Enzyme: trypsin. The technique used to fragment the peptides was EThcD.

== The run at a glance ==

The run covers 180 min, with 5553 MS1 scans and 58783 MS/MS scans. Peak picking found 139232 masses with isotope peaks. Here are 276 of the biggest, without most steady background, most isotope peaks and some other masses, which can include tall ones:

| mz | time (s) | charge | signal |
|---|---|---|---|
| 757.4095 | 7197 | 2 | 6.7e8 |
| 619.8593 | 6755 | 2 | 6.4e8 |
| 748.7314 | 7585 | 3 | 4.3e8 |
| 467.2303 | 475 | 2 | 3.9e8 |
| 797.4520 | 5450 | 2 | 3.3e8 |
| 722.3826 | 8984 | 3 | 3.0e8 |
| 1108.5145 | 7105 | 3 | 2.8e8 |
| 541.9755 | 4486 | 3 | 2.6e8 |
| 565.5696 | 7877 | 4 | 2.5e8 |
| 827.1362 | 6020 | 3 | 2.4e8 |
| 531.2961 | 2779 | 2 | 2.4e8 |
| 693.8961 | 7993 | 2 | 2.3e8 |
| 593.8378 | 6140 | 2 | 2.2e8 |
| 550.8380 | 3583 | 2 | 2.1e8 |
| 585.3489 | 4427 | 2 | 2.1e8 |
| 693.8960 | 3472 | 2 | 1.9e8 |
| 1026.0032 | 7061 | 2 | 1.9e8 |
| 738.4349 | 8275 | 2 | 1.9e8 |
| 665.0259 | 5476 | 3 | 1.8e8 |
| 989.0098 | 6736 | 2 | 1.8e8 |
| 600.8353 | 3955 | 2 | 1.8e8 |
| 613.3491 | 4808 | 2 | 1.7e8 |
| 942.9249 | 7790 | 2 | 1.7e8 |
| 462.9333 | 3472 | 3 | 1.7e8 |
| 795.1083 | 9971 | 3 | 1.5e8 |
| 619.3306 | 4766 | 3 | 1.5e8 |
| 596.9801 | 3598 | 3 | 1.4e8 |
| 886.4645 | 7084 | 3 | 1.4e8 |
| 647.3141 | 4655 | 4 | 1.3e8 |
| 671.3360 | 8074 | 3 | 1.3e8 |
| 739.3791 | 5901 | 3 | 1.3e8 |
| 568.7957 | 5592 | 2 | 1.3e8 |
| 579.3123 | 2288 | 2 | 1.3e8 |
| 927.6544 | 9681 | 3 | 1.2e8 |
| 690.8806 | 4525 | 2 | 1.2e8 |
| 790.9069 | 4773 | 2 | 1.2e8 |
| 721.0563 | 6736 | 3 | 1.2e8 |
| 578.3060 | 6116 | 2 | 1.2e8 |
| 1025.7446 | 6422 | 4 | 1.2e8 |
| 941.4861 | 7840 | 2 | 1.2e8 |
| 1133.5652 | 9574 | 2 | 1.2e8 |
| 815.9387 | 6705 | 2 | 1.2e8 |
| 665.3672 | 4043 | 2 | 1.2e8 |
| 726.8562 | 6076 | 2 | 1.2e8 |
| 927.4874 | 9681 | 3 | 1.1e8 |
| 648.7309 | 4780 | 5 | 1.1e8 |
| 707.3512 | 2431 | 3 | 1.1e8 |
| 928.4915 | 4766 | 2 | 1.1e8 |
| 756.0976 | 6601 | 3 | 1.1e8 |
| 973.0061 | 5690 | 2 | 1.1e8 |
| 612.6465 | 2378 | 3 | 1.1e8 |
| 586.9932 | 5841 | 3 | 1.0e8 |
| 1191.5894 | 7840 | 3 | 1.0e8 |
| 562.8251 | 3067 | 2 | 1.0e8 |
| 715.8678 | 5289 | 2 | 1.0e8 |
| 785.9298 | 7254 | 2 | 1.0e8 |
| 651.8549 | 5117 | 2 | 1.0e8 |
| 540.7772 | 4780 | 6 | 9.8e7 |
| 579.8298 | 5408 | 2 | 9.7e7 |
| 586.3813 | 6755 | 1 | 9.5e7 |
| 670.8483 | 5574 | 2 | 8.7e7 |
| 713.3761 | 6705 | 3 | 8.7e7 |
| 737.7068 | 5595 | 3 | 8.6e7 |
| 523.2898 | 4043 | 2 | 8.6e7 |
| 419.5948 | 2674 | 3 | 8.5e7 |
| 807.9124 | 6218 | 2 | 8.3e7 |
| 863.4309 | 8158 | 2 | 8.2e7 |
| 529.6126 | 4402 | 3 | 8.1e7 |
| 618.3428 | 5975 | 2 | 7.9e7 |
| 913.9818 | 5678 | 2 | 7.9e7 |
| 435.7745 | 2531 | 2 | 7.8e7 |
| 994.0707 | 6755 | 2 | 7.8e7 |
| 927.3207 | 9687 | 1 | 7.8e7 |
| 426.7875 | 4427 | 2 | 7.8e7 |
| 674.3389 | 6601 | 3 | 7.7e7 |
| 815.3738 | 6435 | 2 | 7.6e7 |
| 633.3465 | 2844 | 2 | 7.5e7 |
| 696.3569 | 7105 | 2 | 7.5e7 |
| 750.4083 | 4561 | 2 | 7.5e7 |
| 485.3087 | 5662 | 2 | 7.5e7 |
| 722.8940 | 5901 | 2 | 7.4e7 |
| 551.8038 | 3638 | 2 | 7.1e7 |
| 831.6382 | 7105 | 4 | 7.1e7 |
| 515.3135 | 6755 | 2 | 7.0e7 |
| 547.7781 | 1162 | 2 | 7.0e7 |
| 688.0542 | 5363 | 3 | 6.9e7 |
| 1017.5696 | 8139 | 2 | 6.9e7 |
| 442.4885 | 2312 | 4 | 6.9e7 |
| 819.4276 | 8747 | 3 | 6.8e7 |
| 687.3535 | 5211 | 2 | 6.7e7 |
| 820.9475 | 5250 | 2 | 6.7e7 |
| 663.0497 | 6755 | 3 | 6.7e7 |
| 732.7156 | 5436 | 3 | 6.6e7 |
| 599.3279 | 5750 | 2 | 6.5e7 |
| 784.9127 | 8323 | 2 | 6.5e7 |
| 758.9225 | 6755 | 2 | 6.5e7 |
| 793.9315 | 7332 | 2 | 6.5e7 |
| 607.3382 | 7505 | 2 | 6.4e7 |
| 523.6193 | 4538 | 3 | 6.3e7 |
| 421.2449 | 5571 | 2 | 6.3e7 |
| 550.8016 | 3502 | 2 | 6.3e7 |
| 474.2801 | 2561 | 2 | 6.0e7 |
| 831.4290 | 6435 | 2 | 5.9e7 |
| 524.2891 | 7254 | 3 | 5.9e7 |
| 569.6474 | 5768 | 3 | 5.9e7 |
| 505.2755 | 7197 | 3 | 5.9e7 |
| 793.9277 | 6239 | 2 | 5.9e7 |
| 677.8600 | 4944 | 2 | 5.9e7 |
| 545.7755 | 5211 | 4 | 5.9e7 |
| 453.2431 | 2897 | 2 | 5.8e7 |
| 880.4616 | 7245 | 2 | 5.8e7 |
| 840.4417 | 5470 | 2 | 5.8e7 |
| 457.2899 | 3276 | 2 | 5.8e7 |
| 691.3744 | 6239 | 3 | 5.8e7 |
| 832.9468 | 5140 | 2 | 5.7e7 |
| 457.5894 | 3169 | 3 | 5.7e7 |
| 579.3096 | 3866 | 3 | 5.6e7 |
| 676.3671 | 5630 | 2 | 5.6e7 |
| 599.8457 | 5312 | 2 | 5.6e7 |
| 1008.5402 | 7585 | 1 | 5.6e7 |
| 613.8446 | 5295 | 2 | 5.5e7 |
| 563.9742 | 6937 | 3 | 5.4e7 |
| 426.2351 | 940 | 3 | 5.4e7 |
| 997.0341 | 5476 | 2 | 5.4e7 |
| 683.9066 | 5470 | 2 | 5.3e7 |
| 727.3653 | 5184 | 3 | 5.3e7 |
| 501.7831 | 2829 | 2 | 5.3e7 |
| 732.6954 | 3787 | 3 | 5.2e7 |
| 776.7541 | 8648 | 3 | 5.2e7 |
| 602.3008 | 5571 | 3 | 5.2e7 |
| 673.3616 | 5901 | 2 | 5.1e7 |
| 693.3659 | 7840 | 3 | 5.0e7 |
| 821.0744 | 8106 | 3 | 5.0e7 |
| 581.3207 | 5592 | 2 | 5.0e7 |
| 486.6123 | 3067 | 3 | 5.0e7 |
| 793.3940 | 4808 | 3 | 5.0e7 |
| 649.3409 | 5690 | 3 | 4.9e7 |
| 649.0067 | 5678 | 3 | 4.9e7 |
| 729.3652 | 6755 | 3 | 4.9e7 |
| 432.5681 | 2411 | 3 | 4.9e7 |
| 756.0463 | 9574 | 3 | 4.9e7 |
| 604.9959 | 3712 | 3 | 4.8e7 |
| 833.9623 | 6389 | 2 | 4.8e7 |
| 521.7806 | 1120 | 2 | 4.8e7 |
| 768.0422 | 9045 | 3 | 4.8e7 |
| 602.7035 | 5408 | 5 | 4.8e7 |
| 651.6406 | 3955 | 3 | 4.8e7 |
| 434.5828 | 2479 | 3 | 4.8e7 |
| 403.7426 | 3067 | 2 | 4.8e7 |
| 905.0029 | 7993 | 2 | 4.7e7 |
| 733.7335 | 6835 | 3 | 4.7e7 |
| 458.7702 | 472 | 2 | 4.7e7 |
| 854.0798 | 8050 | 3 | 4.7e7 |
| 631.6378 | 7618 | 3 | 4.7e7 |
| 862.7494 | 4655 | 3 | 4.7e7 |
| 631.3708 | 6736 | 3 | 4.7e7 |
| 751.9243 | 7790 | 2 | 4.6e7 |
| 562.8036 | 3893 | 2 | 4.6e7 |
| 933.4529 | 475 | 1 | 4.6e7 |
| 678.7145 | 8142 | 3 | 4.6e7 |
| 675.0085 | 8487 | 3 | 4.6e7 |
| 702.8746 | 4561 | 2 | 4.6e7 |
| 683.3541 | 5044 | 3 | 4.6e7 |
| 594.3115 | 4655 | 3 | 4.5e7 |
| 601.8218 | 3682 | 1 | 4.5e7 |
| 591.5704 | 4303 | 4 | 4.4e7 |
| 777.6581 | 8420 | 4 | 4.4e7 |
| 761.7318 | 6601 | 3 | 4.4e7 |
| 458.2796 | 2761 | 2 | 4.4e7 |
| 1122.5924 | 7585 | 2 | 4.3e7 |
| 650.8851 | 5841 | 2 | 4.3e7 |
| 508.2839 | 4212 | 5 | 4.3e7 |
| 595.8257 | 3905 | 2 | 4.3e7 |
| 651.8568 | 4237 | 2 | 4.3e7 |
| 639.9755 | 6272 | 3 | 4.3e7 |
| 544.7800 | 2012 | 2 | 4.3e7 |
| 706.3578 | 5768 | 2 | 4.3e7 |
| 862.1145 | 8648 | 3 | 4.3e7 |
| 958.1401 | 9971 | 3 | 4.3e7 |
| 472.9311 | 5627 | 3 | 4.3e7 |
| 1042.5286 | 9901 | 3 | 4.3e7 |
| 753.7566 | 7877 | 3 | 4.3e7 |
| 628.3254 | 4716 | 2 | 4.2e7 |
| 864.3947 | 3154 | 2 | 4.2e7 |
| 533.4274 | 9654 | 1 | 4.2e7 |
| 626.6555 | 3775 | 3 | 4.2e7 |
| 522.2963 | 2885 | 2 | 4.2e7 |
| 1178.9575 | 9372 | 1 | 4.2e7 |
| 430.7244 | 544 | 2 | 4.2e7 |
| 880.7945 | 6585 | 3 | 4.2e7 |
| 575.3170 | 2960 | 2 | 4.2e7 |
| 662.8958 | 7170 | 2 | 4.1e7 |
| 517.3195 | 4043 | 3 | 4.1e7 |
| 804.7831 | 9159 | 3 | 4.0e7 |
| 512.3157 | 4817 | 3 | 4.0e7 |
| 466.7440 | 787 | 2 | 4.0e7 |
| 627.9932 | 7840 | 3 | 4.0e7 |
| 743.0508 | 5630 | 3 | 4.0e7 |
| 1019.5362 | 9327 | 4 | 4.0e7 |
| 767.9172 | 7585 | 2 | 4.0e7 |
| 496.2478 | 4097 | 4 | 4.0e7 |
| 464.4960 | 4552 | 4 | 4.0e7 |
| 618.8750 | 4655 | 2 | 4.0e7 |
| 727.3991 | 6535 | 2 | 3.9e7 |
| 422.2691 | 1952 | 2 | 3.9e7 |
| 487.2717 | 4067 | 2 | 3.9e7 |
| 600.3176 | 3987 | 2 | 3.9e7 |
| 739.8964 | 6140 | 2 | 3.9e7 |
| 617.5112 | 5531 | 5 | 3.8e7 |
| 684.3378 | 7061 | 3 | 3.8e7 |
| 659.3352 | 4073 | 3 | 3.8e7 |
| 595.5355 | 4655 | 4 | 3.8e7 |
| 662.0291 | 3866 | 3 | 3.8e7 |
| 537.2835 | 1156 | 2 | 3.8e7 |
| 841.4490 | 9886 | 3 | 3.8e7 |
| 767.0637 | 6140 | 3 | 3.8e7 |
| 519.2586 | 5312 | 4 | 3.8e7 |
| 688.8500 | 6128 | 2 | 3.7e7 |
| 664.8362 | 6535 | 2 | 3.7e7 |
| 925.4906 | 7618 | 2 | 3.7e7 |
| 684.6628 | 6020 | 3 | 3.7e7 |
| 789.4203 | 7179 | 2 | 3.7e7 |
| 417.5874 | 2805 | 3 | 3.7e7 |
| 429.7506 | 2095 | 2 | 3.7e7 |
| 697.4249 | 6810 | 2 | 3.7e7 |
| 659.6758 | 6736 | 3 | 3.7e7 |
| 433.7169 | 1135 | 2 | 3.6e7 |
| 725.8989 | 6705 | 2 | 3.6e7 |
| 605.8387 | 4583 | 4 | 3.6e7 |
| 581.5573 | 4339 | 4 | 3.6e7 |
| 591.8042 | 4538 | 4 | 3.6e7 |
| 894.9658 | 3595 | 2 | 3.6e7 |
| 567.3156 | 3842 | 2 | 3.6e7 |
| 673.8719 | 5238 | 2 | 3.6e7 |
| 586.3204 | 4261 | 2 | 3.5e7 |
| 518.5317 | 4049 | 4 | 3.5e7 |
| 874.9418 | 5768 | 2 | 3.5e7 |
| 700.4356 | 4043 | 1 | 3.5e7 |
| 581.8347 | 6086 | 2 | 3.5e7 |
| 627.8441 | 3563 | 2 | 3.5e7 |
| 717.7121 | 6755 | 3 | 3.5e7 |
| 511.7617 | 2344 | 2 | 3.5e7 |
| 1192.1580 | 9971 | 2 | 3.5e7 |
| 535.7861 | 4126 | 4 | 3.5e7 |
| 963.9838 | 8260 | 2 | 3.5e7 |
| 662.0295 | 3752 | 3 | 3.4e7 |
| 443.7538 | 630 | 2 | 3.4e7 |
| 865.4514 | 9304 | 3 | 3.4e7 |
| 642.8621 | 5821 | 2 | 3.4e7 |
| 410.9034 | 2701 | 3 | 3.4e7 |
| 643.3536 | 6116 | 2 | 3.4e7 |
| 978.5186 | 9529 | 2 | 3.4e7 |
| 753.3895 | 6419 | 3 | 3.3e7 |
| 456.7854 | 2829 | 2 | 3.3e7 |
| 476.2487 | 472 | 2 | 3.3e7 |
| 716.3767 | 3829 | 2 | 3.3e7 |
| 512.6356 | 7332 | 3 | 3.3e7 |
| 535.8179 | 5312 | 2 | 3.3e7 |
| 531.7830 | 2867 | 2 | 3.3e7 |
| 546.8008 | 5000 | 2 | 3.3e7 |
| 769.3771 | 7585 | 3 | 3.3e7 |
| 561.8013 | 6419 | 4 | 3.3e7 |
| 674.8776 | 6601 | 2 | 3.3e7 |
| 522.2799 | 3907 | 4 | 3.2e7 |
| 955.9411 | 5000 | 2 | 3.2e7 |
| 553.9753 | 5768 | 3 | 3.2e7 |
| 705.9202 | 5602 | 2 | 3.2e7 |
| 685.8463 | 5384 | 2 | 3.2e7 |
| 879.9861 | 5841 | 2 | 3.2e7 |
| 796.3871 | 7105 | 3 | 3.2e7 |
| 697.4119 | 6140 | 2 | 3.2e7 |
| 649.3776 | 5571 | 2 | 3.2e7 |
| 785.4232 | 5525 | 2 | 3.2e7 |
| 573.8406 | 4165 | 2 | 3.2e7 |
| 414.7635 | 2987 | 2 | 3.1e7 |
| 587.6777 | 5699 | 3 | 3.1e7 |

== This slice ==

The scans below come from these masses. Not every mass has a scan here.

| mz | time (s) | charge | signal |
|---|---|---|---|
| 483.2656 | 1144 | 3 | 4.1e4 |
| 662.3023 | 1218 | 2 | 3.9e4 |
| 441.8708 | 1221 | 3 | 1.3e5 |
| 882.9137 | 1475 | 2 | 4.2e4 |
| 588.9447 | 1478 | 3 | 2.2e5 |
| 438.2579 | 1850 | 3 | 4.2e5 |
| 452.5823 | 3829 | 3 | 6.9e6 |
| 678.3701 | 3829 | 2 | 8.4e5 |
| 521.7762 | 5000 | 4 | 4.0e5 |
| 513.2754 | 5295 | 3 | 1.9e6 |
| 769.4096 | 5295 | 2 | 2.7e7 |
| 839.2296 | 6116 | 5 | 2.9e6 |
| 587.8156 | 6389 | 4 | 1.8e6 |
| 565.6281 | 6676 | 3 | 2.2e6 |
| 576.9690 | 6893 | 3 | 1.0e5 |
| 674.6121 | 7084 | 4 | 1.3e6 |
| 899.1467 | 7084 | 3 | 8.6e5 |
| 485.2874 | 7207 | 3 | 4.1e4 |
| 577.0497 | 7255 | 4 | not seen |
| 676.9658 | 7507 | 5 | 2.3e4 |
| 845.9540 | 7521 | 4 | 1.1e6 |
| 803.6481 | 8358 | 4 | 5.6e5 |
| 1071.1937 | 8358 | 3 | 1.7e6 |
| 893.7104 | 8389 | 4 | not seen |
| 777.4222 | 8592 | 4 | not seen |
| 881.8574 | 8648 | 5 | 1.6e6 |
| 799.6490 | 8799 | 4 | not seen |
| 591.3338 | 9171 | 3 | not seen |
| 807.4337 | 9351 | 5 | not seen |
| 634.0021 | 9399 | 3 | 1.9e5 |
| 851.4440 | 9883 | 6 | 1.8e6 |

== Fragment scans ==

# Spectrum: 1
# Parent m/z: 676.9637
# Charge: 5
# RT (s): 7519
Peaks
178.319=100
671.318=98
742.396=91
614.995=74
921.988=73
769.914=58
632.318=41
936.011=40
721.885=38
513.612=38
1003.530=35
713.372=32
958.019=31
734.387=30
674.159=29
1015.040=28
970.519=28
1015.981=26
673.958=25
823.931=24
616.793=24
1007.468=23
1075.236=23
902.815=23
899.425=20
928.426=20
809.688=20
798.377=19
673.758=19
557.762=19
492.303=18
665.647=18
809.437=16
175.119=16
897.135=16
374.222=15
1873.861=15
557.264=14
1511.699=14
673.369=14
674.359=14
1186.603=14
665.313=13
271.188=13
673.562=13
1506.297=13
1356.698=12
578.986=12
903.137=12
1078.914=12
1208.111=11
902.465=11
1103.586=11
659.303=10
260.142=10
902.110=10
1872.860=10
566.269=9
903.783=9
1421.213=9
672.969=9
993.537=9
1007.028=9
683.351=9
Best candidate: MKPYPIHC(cam)VSIVIPVYNEQESLPELLRR
Estimated confidence: 90%
Matched peaks: 175.119 y1+, 260.142 b2+, 271.188 z4++, 374.222 c3+, 492.303 y8++, 513.612 b13+++, 578.986 b15+++, 614.995 y15+++, 673.562 precursor-NH3^5, 673.758 precursor-NH3^5 13C, 673.958 precursor-NH3^5 13C2, 674.159 precursor-NH3^5 13C3, 713.372 b12++, 721.885 c12++, 734.387 z12++, 742.396 y12++, 769.914 b13++, 809.437 b14-H2O++, 823.931 y13++, 921.988 y15++, 958.019 c16++, 970.519 z16++, 1003.530 z25+++, 1015.040 c17++, 1075.236 c27+++, 1208.111 c20++, 1356.698 c23++, 1421.213 c24++

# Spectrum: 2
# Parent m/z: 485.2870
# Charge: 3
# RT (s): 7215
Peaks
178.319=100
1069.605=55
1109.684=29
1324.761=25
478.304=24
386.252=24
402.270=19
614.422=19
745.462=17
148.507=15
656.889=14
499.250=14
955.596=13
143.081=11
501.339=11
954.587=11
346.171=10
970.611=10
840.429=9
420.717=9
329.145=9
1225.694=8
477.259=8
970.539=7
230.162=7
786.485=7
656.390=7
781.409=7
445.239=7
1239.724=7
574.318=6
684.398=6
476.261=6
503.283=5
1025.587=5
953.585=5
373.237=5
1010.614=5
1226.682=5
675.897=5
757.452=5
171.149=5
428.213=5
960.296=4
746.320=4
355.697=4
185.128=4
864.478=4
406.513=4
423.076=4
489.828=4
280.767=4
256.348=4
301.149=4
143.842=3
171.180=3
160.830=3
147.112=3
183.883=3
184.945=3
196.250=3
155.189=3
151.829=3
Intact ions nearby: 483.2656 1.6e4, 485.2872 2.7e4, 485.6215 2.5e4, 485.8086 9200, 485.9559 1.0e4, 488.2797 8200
Best candidate: AAGEVAPLMLVGVVK
Estimated confidence: 99%
Matched peaks: 143.081 b2+, 147.112 y1+, 230.162 z2+, 301.149 a4+, 329.145 b4+, 346.171 c4+, 373.237 y7++, 386.252 z4+, 402.270 y4+, 428.213 b5+, 445.239 c5+, 478.304 y9++, 499.250 b6+, 501.339 y5+, 614.422 y6+, 656.390 y13++, 745.462 y7+, 840.429 b9+, 955.596 y9+, 970.539 c10+, 1010.614 z10+, 1069.605 c11+, 1109.684 z11+, 1225.694 c13+, 1324.761 c14+

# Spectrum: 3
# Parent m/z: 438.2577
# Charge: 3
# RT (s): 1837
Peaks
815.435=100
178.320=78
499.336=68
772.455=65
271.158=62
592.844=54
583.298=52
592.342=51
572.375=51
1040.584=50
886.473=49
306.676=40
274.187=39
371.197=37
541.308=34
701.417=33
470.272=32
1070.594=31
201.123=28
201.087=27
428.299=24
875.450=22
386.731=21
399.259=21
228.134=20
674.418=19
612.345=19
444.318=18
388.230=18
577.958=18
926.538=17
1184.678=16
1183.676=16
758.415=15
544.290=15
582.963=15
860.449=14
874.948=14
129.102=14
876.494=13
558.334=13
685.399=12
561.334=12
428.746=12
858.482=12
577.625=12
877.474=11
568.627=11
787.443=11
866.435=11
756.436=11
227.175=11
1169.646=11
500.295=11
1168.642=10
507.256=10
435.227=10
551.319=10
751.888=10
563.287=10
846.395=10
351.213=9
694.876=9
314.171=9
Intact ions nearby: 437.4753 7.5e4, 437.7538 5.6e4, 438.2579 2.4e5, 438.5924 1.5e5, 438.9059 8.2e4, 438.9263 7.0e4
Best candidate: KAGNVAAEGAIAIK
Estimated confidence: 50%
Next best: KAGNVAAEGAIALK [50%]
Matched peaks (first sequence): 129.102 y1-H2O+, 201.087 AE internal, 271.158 b6++, 274.187 c3+, 306.676 b7++, 351.213 y7++, 386.731 y8++, 388.230 c4+, 428.299 z4+, 435.227 b10++, 444.318 y4+, 470.272 b5+, 499.336 z5+, 541.308 b6+, 558.334 c6+, 572.375 y6+, 592.342 c13++, 592.844 c13++ 13C, 612.345 b7+, 685.399 z7+, 701.417 y7+, 756.436 z8+, 758.415 c8+, 772.455 y8+, 815.435 c9+, 886.473 c10+, 926.538 z10+, 1040.584 z11+, 1070.594 c12+, 1168.642 z13+, 1169.646 z13+H+, 1183.676 c13+, 1184.678 c13+ 13C

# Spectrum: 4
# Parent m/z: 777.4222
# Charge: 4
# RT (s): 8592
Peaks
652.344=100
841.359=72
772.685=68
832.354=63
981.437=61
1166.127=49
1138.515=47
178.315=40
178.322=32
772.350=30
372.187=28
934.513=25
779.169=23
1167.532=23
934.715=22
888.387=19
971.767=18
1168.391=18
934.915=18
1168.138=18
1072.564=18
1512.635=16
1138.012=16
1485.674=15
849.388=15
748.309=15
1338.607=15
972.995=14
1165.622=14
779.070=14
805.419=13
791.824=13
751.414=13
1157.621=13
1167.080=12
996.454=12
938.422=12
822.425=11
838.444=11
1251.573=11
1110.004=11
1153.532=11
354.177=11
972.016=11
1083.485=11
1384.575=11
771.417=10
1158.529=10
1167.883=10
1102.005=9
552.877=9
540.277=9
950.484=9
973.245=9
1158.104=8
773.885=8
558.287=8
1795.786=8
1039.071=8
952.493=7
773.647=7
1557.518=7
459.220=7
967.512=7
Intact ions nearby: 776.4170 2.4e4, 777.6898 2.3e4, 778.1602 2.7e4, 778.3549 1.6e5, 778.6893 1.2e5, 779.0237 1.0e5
Best candidate: not identified

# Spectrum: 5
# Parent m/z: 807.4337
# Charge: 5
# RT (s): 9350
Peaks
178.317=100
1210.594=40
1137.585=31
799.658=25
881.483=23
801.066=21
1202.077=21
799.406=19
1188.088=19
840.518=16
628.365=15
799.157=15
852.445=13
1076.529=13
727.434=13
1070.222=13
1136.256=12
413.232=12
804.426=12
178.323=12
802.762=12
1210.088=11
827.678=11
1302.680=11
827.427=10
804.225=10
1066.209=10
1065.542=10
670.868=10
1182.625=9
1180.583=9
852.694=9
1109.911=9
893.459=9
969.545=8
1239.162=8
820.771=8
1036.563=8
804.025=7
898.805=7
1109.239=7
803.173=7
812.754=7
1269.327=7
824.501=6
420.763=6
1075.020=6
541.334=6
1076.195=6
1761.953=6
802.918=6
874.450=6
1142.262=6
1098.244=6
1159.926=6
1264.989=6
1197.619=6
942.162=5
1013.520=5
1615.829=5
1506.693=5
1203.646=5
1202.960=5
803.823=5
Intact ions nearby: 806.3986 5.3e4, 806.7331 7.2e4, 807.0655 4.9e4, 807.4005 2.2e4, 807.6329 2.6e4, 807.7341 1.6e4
Best candidate: RGLGDLNVPVTFAGVTFRPGEYIYADNNGVIVSPSPLK
Estimated confidence: 90%
Matched peaks: 413.232 b8++, 420.763 y8++, 541.334 y5+, 628.365 y6+, 670.868 b13++, 727.434 y7+, 803.823 precursor-H2O^5, 804.025 precursor-NH3^5, 804.225 precursor-NH3^5 13C, 804.426 precursor-NH3^5 13C2, 812.754 y22+++, 820.771 b23+++, 824.501 z8+, 840.518 y8+, 881.483 c17++, 898.805 b25+++, 1036.563 c20++, 1070.222 y30+++, 1182.625 c22++, 1202.960 c34+++, 1239.162 c23++, 1761.953 c17+

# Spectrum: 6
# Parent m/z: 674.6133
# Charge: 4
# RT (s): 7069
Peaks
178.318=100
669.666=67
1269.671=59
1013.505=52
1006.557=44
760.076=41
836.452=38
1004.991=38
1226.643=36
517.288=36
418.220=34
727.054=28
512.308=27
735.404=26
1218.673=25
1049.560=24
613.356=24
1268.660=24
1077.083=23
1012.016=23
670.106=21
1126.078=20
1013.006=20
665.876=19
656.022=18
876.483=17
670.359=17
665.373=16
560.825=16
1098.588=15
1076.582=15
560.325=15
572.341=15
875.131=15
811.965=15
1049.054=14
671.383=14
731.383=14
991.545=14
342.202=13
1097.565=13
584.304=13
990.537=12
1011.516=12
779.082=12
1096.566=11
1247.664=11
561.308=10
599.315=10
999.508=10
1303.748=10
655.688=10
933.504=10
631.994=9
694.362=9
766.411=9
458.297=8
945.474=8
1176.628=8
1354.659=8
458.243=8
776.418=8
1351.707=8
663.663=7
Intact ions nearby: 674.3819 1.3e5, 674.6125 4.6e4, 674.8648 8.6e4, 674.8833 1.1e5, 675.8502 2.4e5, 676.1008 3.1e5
Best candidate: QVAPADKIIGVAQADKEMVDVVGWR
Estimated confidence: 90%
Matched peaks: 418.220 y3+, 517.288 y4+, 599.315 c6+, 655.688 b19+++, 656.022 b19+++ 13C, 670.106 precursor-H2O++++, 670.359 precursor-NH3++++, 727.054 b21+++, 731.383 y6+, 760.076 b22+++, 779.082 b23+++, 811.965 c16++, 876.483 c17++, 945.474 z8+, 991.545 c19++, 1049.054 c20++, 1049.560 z19++, 1098.588 c21++, 1176.628 c23++, 1226.643 z23++, 1269.671 c24++
Probable co-eluting peptide: DIIGLTYNPLTK [z=2] - 342.202 b3+, 458.297 y4+, 512.308 b5+, 572.341 y5+, 613.356 b6+, 735.404 y6+, 776.418 b7+, 836.452 y7+, 1006.557 y9+

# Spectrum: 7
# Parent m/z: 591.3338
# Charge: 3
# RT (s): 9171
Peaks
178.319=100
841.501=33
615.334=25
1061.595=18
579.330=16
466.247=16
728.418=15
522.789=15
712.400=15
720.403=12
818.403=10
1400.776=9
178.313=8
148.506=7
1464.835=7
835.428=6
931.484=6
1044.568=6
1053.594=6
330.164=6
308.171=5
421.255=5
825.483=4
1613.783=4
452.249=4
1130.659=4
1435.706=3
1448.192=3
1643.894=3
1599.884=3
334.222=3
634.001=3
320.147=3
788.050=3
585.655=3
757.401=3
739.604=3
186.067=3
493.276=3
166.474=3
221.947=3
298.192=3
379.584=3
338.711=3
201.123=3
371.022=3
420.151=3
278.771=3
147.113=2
Best candidate: QYAILNDILLPELEK
Estimated confidence: 99%
Matched peaks: 147.113 y1+, 308.171 y5++, 421.255 y7++, 493.276 c4+, 585.655 precursor-NH3+++, 615.334 y5+, 712.400 z6+, 720.403 c6+, 728.418 y6+, 818.403 b7+, 825.483 z7+, 835.428 c7+, 841.501 y7+, 931.484 b8+, 1044.568 b9+, 1053.594 z9+, 1061.595 c9+, 1400.776 c12+, 1464.835 z13+

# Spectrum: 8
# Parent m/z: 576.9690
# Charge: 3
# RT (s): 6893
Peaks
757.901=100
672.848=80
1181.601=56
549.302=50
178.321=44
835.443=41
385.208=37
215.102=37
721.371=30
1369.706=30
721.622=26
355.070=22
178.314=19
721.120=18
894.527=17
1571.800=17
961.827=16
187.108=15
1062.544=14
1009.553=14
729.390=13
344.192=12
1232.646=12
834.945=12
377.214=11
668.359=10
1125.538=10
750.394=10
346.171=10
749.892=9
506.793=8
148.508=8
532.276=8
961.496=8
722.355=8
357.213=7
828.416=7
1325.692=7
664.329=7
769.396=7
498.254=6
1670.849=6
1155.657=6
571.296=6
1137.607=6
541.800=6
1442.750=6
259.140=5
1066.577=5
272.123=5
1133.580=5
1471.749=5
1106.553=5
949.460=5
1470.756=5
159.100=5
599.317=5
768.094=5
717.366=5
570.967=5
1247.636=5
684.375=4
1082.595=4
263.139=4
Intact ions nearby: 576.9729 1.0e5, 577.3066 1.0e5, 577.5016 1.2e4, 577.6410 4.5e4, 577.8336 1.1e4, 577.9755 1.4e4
Best candidate: DVGIFDGDLLAVHTTR
Estimated confidence: 99%
Matched peaks: 159.100 z1+, 187.108 a2+, 215.102 b2+, 259.140 y2-NH3+, 272.123 b3+, 357.213 a4+, 377.214 y3+, 385.208 b4+, 498.254 z4+, 532.276 b5+, 541.800 y10++, 549.302 c5+, 570.967 precursor-H2O+++, 571.296 precursor-NH3+++, 599.317 y11++, 664.329 c6+, 668.359 z6+, 672.848 y12++, 684.375 y6+, 729.390 y13++, 749.892 z14++, 750.394 z14++ 13C, 757.901 y14++, 894.527 z8+, 949.460 c9+, 1009.553 z9+, 1062.544 c10+, 1066.577 z10+, 1082.595 y10+, 1133.580 c11+, 1181.601 z11+, 1232.646 c12+, 1369.706 c13+, 1470.756 c14+, 1471.749 c14+ 13C, 1571.800 c15+

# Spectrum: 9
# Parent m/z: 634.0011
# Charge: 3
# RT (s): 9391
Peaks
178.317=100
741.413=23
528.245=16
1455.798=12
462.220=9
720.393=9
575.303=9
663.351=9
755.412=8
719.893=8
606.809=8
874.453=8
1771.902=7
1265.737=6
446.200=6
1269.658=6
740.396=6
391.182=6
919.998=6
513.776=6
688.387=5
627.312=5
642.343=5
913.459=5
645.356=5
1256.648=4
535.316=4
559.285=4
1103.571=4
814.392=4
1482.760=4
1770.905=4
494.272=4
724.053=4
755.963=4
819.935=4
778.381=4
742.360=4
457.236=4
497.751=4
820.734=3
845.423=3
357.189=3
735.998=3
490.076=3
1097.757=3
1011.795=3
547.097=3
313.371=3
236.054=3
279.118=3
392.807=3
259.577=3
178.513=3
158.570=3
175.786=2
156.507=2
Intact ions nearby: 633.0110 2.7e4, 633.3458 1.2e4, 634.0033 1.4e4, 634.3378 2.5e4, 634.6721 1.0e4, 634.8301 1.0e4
Best candidate: IADQISDAVLDAIIAEDK
Estimated confidence: 99%
Matched peaks: 391.182 y3+, 446.200 z4+, 462.220 y4+, 494.272 y9++, 559.285 z5+, 575.303 y5+, 645.356 c6+, 688.387 y6+, 741.413 y7-H2O+, 814.392 b8+, 874.453 y8+, 913.459 b9+, 1256.648 z12+, 1455.798 c14+, 1770.905 c17+, 1771.902 z17+H+

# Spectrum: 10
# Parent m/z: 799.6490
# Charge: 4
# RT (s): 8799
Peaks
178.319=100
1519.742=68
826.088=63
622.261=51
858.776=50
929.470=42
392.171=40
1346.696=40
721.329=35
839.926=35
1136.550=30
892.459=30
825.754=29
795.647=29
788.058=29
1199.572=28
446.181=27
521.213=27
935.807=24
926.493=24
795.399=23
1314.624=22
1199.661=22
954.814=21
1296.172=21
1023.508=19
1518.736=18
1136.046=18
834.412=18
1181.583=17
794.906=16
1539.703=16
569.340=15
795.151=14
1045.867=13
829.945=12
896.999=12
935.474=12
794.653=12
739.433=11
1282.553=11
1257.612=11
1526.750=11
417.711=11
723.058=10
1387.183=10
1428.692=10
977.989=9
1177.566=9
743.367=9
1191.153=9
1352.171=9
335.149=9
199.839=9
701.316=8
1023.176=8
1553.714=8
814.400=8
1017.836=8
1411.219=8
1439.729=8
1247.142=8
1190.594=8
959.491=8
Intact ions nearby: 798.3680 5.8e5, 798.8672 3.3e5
Best candidate: AGVPVQDIEMWQFHPTGIAGAGVLVTEGC(cam)R
Estimated confidence: 90%
Matched peaks: 335.149 y2+, 392.171 y3+, 417.711 y7++, 521.213 y4+, 569.340 c6+, 622.261 y5+, 721.329 y6+, 795.151 precursor-H2O++++, 795.399 precursor-H2O++++ 13C, 795.647 precursor-H2O++++ 13C2, 834.412 y7+, 839.926 z17++, 926.493 c9+, 1017.836 z28+++, 1023.176 y28+++, 1023.508 y28+++ 13C, 1136.046 z21++, 1136.550 z21++ 13C, 1181.583 b23++, 1199.572 y22-H2O++, 1296.172 c25++, 1314.624 z24++, 1346.696 c26++, 1411.219 c27++, 1439.729 c28++, 1518.736 c13+, 1519.742 c29++

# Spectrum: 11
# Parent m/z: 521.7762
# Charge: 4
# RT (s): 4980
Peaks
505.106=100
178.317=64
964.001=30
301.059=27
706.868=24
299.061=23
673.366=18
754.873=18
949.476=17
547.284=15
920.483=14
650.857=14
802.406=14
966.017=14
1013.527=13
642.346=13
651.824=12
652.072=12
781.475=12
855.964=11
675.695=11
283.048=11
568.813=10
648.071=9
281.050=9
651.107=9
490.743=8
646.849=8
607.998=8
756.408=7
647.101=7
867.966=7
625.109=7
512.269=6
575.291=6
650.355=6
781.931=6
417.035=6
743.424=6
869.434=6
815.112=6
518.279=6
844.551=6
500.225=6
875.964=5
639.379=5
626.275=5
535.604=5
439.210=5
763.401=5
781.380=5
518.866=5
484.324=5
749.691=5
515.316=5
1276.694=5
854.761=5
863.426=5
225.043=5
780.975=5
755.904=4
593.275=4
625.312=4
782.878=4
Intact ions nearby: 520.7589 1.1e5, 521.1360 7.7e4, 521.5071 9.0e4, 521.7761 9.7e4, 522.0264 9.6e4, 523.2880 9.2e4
Best candidate: FDAKPPEFLLTHPVTESR
Estimated confidence: 99%
Matched peaks: 512.269 z9++, 568.813 z10++, 575.291 z5+, 607.998 y16+++, 642.346 z11++, 650.355 y11++, 673.366 c6+, 706.868 z12++, 755.904 c13++, 756.408 c13++ 13C, 763.401 y13++, 802.406 c7+, 855.964 c15++, 867.966 z15++, 920.483 c16++, 949.476 c8+, 964.001 c17++, 1276.694 c11+

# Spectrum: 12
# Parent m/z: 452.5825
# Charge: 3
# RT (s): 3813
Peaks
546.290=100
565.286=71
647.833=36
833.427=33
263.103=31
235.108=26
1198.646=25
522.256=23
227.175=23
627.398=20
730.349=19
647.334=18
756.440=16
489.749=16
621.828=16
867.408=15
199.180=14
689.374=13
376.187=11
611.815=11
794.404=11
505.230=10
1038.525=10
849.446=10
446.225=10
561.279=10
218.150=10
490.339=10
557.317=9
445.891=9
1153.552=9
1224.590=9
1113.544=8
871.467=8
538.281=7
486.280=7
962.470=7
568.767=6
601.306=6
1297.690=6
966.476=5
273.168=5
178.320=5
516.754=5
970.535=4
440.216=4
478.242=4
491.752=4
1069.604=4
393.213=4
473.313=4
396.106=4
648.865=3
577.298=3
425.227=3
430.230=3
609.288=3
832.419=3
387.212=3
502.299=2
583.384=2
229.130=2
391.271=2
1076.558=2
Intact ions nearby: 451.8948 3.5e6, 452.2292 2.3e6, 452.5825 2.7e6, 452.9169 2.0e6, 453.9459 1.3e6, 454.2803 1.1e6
Best candidate: ILFVHEDVVER
Estimated confidence: 99%
Matched peaks: 199.180 a2+, 227.175 b2+, 387.212 z3+, 391.271 c3+, 473.313 b4+, 486.280 z4+, 490.339 c4+, 491.752 y8++, 502.299 y4+, 565.286 y9++, 601.306 z5+, 621.828 y10++, 627.398 c5+, 730.349 z6+, 756.440 c6+, 867.408 z7+, 871.467 c7+, 966.476 z8+, 970.535 c8+, 1069.604 c9+, 1113.544 z9+, 1198.646 c10+
Probable co-eluting peptide: DFLESGKFPDAK [z=3] - 218.150 y2+, 263.103 b2+, 376.187 b3+, 430.230 y4+, 505.230 b4+, 577.298 y5+, 849.446 y8+

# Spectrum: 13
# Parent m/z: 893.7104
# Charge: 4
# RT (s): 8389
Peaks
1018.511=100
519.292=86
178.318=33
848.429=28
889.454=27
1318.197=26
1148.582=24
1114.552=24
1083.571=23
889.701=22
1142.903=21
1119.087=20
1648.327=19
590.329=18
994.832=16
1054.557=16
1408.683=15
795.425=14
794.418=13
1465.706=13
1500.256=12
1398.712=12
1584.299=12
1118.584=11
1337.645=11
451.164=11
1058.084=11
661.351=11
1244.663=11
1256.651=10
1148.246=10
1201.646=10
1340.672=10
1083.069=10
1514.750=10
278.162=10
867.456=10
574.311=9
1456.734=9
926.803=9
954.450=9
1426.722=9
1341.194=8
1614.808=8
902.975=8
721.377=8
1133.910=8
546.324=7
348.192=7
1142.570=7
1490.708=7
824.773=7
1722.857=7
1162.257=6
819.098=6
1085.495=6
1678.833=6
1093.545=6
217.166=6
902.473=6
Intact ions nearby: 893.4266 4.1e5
Best candidate: AKESIDLC(cam)QQFAGKPLVIVNTASFC(cam)GFAPQFK
Estimated confidence: 99%
Matched peaks: 217.166 c2+, 278.162 z2+, 519.292 y4+, 546.324 c5+, 574.311 z5+, 590.329 y5+, 661.351 c6+, 721.377 z6+, 794.418 y7+, 795.425 b22+++, 889.454 precursor-NH3++++, 889.701 precursor-NH3++++ 13C, 902.473 c16++, 902.975 c16++ 13C, 926.803 b25+++, 954.450 y8+, 994.832 b27+++, 1018.511 b28+++, 1054.557 z19++, 1058.084 c19++, 1083.069 z20++, 1083.571 z20++ 13C, 1085.495 z9+, 1093.545 b30+++, 1118.584 z21++, 1119.087 z21++ 13C, 1142.570 b31+++, 1142.903 b31+++ 13C, 1148.246 c31+++, 1148.582 c31+++ 13C, 1162.257 z31+++, 1244.663 c23++, 1318.197 c24++, 1337.645 c11+, 1408.683 c12+, 1426.722 c26++, 1456.734 z26++, 1465.706 c13+, 1500.256 c27++, 1584.299 c29++, 1648.327 c30++, 1678.833 z30++

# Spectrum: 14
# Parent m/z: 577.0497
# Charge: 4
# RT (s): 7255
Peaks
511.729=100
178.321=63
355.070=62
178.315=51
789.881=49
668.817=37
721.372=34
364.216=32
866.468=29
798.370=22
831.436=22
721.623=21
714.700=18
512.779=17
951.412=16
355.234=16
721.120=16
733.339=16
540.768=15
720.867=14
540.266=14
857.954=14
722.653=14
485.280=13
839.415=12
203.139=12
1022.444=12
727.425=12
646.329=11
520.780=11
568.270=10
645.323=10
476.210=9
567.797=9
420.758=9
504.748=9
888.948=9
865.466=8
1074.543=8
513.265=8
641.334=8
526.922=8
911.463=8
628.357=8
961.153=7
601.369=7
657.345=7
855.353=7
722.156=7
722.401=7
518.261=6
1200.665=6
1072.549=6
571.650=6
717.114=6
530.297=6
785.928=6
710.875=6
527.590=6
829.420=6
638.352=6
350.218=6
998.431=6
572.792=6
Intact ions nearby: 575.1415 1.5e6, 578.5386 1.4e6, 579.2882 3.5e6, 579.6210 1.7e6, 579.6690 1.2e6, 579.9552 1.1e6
Best candidate: FRPNLVIEGAEAFAEDGWKR
Estimated confidence: 99%
Matched peaks: 364.216 b6++, 420.758 b7++, 485.280 b8++, 504.748 y8++, 526.922 y14+++, 530.297 z4+, 540.266 y9++, 540.768 y9++ 13C, 572.792 precursor-NH3++++, 628.357 b5+, 645.323 z5+, 646.329 z5+H+, 668.817 y12++, 714.700 z19+++, 727.425 b6+, 733.339 y13++, 789.881 y14++, 831.436 c15++, 839.415 y15++, 888.948 c16++, 1074.543 c19++

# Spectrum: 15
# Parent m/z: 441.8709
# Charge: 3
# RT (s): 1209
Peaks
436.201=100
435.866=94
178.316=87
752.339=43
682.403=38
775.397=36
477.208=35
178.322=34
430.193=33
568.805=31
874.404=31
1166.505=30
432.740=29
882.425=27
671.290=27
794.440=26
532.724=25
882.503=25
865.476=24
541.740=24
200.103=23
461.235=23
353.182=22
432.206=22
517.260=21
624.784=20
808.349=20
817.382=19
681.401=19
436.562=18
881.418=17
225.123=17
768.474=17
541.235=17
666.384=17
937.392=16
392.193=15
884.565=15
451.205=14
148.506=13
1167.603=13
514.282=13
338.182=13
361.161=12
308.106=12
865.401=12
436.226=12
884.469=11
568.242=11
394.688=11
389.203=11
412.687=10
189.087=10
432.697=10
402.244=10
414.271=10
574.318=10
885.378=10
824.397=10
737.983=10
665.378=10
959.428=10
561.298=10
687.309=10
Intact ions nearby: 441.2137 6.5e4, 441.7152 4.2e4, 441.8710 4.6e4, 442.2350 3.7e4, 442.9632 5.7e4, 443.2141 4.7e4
Best candidate: ELQEHYGEYR
Estimated confidence: 99%
Matched peaks: 225.123 b2-H2O+, 338.182 y2+, 353.182 b3-H2O+, 361.161 y8+++, 412.687 y6++, 435.866 precursor-H2O+++, 436.201 precursor-H2O+++ 13C, 451.205 z3+, 477.208 y7++, 517.260 c4+, 532.724 y8-NH3++, 541.235 y8++, 671.290 z5+, 687.309 y5+, 808.349 z6+, 817.382 c6+, 874.404 c7+, 937.392 z7+, 1166.505 c9+

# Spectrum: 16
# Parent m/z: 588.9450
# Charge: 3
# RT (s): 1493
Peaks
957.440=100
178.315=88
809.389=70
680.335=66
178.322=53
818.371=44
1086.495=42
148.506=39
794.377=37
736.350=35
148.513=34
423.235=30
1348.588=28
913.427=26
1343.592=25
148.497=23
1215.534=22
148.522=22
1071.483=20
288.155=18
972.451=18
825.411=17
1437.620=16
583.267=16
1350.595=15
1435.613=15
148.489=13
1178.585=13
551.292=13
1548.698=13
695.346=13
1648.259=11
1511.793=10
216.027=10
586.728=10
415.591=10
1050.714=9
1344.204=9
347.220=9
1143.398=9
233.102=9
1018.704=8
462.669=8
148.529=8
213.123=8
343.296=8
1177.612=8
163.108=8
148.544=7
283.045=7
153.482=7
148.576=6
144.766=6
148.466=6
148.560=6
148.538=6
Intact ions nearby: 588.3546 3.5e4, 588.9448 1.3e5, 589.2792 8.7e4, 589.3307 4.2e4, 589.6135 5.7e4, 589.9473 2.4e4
Best candidate: YNKQENYNYNSLSK
Estimated confidence: 99%
Matched peaks: 288.155 SLS internal, 423.235 c3+, 551.292 c4+, 583.267 precursor-NH3+++, 680.335 c5+, 695.346 z6+, 736.350 z12++, 794.377 c6+, 809.389 z7+, 818.371 c13++, 825.411 y7+, 957.440 c7+, 972.451 z8+, 1071.483 c8+, 1086.495 z9+, 1215.534 z10+, 1343.592 z11+, 1348.588 c10+, 1435.613 c11+, 1548.698 c12+

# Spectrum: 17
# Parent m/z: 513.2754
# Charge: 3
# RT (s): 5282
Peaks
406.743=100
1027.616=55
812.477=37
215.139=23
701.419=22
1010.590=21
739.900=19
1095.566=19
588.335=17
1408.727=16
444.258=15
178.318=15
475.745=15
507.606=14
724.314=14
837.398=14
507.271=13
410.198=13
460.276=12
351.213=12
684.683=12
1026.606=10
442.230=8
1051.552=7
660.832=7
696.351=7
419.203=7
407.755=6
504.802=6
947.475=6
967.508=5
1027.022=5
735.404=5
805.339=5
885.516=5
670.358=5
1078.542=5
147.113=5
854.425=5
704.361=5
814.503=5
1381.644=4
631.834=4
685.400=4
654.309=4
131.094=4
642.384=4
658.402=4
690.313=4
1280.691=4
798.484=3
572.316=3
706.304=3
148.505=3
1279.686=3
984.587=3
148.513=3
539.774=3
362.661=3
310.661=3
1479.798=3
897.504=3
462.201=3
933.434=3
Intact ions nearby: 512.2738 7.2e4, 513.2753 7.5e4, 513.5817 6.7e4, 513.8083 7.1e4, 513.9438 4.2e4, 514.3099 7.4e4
Best candidate: TPPEDPSIIQAIEK
Estimated confidence: 99%
Matched peaks: 131.094 z1+, 147.113 y1+, 351.213 y6++, 407.755 y7++, 442.230 c4+, 444.258 z4+, 460.276 y4+, 507.271 precursor-H2O+++, 507.606 precursor-H2O+++ 13C, 572.316 z5+, 588.335 y5+, 654.309 c6+, 670.358 y12++, 685.400 z6+, 701.419 y6+, 706.304 b7-H2O+, 724.314 b7+, 798.484 z7+, 814.503 y7+, 837.398 b8+, 854.425 c8+, 885.516 z8+, 967.508 c9+, 1078.542 b10+, 1095.566 c10+, 1279.686 c12+, 1280.691 c12+ 13C, 1408.727 c13+

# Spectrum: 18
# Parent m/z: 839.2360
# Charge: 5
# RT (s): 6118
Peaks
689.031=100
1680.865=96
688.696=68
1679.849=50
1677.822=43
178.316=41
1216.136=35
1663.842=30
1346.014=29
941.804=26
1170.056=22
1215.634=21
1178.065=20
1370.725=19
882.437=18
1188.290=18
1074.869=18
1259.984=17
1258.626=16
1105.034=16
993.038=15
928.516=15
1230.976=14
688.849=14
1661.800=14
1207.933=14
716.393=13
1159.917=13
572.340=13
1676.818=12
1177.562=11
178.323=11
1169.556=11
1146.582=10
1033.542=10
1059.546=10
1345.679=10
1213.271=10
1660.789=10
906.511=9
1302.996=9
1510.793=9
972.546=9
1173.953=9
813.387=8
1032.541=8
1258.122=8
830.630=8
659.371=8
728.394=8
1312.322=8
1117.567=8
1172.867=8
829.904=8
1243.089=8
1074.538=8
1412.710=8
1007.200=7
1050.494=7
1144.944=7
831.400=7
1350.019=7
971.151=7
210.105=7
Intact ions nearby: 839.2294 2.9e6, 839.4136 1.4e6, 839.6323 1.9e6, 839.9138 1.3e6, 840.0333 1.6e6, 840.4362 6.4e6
Best candidate: QILEASGQKVPDSKPIFEFNPSHPLIEKLDGEQSEER
Estimated confidence: 90%
Matched peaks: 572.340 c5+, 659.371 c6+, 716.393 c7+, 882.437 z15++, 928.516 c17++, 941.804 z24+++, 972.546 c9+, 993.038 c18++, 1007.200 c27+++, 1074.538 z28+++, 1074.869 z28+++ 13C, 1105.034 z19++, 1144.944 c31+++, 1159.917 z30+++, 1169.556 z20++, 1170.056 z20++ 13C, 1177.562 y20++, 1178.065 y20++ 13C, 1207.933 z32+++, 1213.271 y32+++, 1215.634 c22++, 1216.136 c22++ 13C, 1243.089 z21++, 1312.322 z35+++, 1345.679 c36+++, 1346.014 c36+++ 13C, 1350.019 z36+++, 1370.725 c13+

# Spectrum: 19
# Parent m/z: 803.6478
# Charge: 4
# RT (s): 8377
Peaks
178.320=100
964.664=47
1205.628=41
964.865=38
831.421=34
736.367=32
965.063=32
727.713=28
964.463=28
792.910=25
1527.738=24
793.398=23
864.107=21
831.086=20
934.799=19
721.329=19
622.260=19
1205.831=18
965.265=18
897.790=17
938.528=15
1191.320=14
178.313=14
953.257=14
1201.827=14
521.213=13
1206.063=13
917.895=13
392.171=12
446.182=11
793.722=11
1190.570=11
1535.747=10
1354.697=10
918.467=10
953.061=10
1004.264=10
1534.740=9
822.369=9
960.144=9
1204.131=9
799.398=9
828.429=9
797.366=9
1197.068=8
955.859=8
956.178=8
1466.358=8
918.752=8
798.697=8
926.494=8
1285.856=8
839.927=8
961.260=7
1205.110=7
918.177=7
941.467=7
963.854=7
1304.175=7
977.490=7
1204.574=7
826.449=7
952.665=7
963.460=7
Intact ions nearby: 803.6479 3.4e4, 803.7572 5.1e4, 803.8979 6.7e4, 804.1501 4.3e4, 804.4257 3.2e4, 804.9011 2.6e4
Against scan 10, the neutral mass is about 16.00 Da heavier. Shared peaks include that scan's c9+, y3+, y4+, y5+, y6+ and z17++. Moved by the same mass, divided by the ion's charge: scan 10's c13+ to 1534.740, c25++ to 1304.175, c26++ to 1354.697, c29++ to 1527.738.
Best candidate: AGVPVQDIEM(ox)WQFHPTGIAGAGVLVTEGC(cam)R
Estimated confidence: 90%
Matched peaks: 392.171 y3+, 521.213 y4+, 622.260 y5+, 721.329 y6+, 799.398 precursor-NH3++++, 839.927 z17++, 918.467 z8+H+, 926.494 c9+, 977.490 z19++, 1304.175 c25++, 1354.697 c26++, 1527.738 c29++, 1534.740 c13+, 1535.747 c13+ 13C

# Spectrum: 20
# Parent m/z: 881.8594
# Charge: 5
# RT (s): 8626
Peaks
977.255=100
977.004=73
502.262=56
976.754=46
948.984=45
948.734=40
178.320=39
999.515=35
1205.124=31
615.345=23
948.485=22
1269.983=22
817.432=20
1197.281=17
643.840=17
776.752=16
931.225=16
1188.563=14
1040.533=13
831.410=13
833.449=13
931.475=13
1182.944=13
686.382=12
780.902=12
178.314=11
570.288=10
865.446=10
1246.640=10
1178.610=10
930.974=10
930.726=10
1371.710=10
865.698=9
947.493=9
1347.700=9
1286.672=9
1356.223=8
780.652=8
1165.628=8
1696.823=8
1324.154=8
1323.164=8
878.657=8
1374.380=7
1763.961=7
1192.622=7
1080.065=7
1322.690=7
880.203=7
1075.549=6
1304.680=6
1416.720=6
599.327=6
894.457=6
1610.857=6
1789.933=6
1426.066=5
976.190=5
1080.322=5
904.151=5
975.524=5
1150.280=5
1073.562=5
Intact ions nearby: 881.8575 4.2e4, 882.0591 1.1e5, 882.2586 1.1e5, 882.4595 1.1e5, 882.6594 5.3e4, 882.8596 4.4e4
Best candidate: NYAEHAKELDNPVPTEPLLFIKPGSC(cam)VVPLEGGFAIPTER
Estimated confidence: 90%
Matched peaks: 502.262 y4+, 599.327 z5+, 615.345 y5+, 643.840 y12++, 686.382 y6+, 817.432 z7+, 831.410 c7+, 833.449 y7+, 904.151 z25+++, 931.475 z9+, 947.493 y9+, 975.524 y27+++, 999.515 z19++, 1040.533 b28+++, 1073.562 z30+++, 1188.563 c10+, 1192.622 z33+++, 1197.281 c33+++, 1205.124 c21++, 1269.983 c35+++, 1286.672 y12+, 1304.680 z36+++, 1347.700 z37+++, 1416.720 c39+++, 1696.823 c15+

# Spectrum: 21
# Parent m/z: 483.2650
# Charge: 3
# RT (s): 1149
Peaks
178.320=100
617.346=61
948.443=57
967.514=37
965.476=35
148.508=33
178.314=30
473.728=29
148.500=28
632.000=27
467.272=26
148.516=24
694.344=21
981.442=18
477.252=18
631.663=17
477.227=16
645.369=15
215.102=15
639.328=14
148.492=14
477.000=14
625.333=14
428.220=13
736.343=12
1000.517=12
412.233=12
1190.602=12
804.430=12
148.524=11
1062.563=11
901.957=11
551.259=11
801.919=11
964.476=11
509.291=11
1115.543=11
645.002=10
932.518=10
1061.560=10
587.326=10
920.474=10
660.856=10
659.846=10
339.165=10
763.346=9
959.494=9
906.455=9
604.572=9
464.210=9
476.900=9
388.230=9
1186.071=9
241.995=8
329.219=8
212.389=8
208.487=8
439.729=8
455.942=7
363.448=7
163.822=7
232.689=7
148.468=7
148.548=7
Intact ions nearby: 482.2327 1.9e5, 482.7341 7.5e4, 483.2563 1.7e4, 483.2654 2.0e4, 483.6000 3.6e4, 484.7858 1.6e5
Best candidate: DVPVQTFKEEKK
Estimated confidence: 25%
Matched peaks: 215.102 b2+, 388.230 z3+, 617.346 y10++, 645.369 z5+, 659.846 c11++, 804.430 c7+, 932.518 c8+, 1061.560 c9+, 1062.563 c9+ 13C, 1190.602 c10+

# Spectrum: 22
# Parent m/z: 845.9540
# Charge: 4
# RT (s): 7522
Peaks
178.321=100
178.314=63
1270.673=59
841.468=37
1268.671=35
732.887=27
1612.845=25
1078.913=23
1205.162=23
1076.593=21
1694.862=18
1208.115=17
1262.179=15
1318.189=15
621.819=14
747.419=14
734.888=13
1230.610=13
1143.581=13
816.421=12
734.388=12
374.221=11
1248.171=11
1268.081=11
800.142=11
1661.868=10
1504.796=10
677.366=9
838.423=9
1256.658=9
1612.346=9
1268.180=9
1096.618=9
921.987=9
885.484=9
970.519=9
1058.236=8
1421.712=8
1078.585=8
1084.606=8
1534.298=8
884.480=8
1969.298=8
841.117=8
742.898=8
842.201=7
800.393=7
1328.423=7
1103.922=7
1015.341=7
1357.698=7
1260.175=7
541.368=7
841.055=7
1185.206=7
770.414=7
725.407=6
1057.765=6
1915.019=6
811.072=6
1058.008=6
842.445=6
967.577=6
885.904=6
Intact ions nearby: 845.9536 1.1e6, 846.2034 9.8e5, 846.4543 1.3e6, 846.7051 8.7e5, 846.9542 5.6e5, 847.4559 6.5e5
The same neutral mass as scan 1, at another charge and at about the same time. The peaks in common include scan 1's c3+, c20++, y15++, z12++ and z16++.
Best candidate: MKPYPIHC(cam)VSIVIPVYNEQESLPELLRR
Estimated confidence: 99%
Matched peaks: 374.221 c3+, 541.368 z4+, 677.366 z11++, 734.388 z12++, 734.888 z12++ 13C, 747.419 c6+, 884.480 c7+, 921.987 y15++, 967.577 z8+, 970.519 z16++, 1076.593 z18++, 1078.585 z27+++, 1078.913 z27+++ 13C, 1084.606 y18++, 1096.618 z9+, 1143.581 c9+, 1208.115 c20++, 1230.610 c10+, 1318.189 z22++, 1504.796 z25++, 1534.298 c26++, 1612.346 c27++, 1612.845 c27++ 13C, 1915.019 c16+

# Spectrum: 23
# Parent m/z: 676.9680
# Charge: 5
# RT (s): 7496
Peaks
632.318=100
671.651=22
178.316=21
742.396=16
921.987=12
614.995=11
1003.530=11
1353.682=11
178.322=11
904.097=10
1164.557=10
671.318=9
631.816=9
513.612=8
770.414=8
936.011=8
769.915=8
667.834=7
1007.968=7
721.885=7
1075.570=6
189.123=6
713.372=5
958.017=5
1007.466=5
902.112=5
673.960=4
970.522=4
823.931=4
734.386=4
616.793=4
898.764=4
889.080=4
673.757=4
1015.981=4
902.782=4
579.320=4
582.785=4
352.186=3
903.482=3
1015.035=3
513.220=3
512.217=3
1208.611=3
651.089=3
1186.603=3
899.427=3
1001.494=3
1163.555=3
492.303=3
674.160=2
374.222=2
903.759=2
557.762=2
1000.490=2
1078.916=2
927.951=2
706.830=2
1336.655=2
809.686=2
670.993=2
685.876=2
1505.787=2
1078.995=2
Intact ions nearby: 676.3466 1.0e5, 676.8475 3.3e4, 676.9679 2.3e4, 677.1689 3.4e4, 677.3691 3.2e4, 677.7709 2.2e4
Same neutral mass as scan 22, at another charge and at about the same time. Recurring here: scan 22's c3+, y15++, z12++ and z16++.
Best candidate: MKPYPIHC(cam)VSIVIPVYNEQESLPELLRR
Estimated confidence: 90%
Matched peaks: 374.222 c3+, 492.303 y8++, 513.612 b13+++, 614.995 y15+++, 713.372 b12++, 721.885 c12++, 734.386 z12++, 742.396 y12++, 769.915 b13++, 770.414 b13++ 13C, 823.931 y13++, 921.987 y15++, 958.017 c16++, 970.522 z16++, 1003.530 z25+++, 1015.035 c17++

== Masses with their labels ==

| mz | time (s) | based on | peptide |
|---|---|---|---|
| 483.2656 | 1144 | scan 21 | DVPVQTFKEEKK (only a guess) |
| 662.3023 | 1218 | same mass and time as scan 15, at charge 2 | ELQEHYGEYR |
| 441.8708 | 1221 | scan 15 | ELQEHYGEYR |
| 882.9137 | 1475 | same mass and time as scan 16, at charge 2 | YNKQENYNYNSLSK |
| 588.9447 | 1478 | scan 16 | YNKQENYNYNSLSK |
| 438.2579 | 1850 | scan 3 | KAGNVAAEGAIAIK (I or L uncertain) |
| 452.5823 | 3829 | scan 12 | ILFVHEDVVER |
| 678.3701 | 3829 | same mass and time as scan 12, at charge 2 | ILFVHEDVVER |
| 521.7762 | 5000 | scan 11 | FDAKPPEFLLTHPVTESR |
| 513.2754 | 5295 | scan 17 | TPPEDPSIIQAIEK |
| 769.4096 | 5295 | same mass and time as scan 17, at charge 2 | TPPEDPSIIQAIEK |
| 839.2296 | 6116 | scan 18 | QILEASGQKVPDSKPIFEFNPSHPLIEKLDGEQSEER |
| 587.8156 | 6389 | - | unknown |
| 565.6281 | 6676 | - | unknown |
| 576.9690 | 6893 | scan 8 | DVGIFDGDLLAVHTTR |
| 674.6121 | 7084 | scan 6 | QVAPADKIIGVAQADKEMVDVVGWR |
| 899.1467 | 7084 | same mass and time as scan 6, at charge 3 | QVAPADKIIGVAQADKEMVDVVGWR |
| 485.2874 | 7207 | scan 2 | AAGEVAPLMLVGVVK |
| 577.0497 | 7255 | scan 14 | FRPNLVIEGAEAFAEDGWKR |
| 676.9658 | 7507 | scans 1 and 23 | MKPYPIHC(cam)VSIVIPVYNEQESLPELLRR |
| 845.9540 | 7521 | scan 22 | MKPYPIHC(cam)VSIVIPVYNEQESLPELLRR |
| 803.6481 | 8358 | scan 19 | AGVPVQDIEM(ox)WQFHPTGIAGAGVLVTEGC(cam)R |
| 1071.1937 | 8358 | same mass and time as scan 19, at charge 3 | AGVPVQDIEM(ox)WQFHPTGIAGAGVLVTEGC(cam)R |
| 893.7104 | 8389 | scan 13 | AKESIDLC(cam)QQFAGKPLVIVNTASFC(cam)GFAPQFK |
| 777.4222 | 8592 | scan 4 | unknown |
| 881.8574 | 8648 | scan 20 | NYAEHAKELDNPVPTEPLLFIKPGSC(cam)VVPLEGGFAIPTER |
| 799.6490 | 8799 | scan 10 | AGVPVQDIEMWQFHPTGIAGAGVLVTEGC(cam)R |
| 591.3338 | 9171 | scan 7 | QYAILNDILLPELEK |
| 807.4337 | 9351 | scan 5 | RGLGDLNVPVTFAGVTFRPGEYIYADNNGVIVSPSPLK |
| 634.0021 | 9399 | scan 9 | IADQISDAVLDAIIAEDK |
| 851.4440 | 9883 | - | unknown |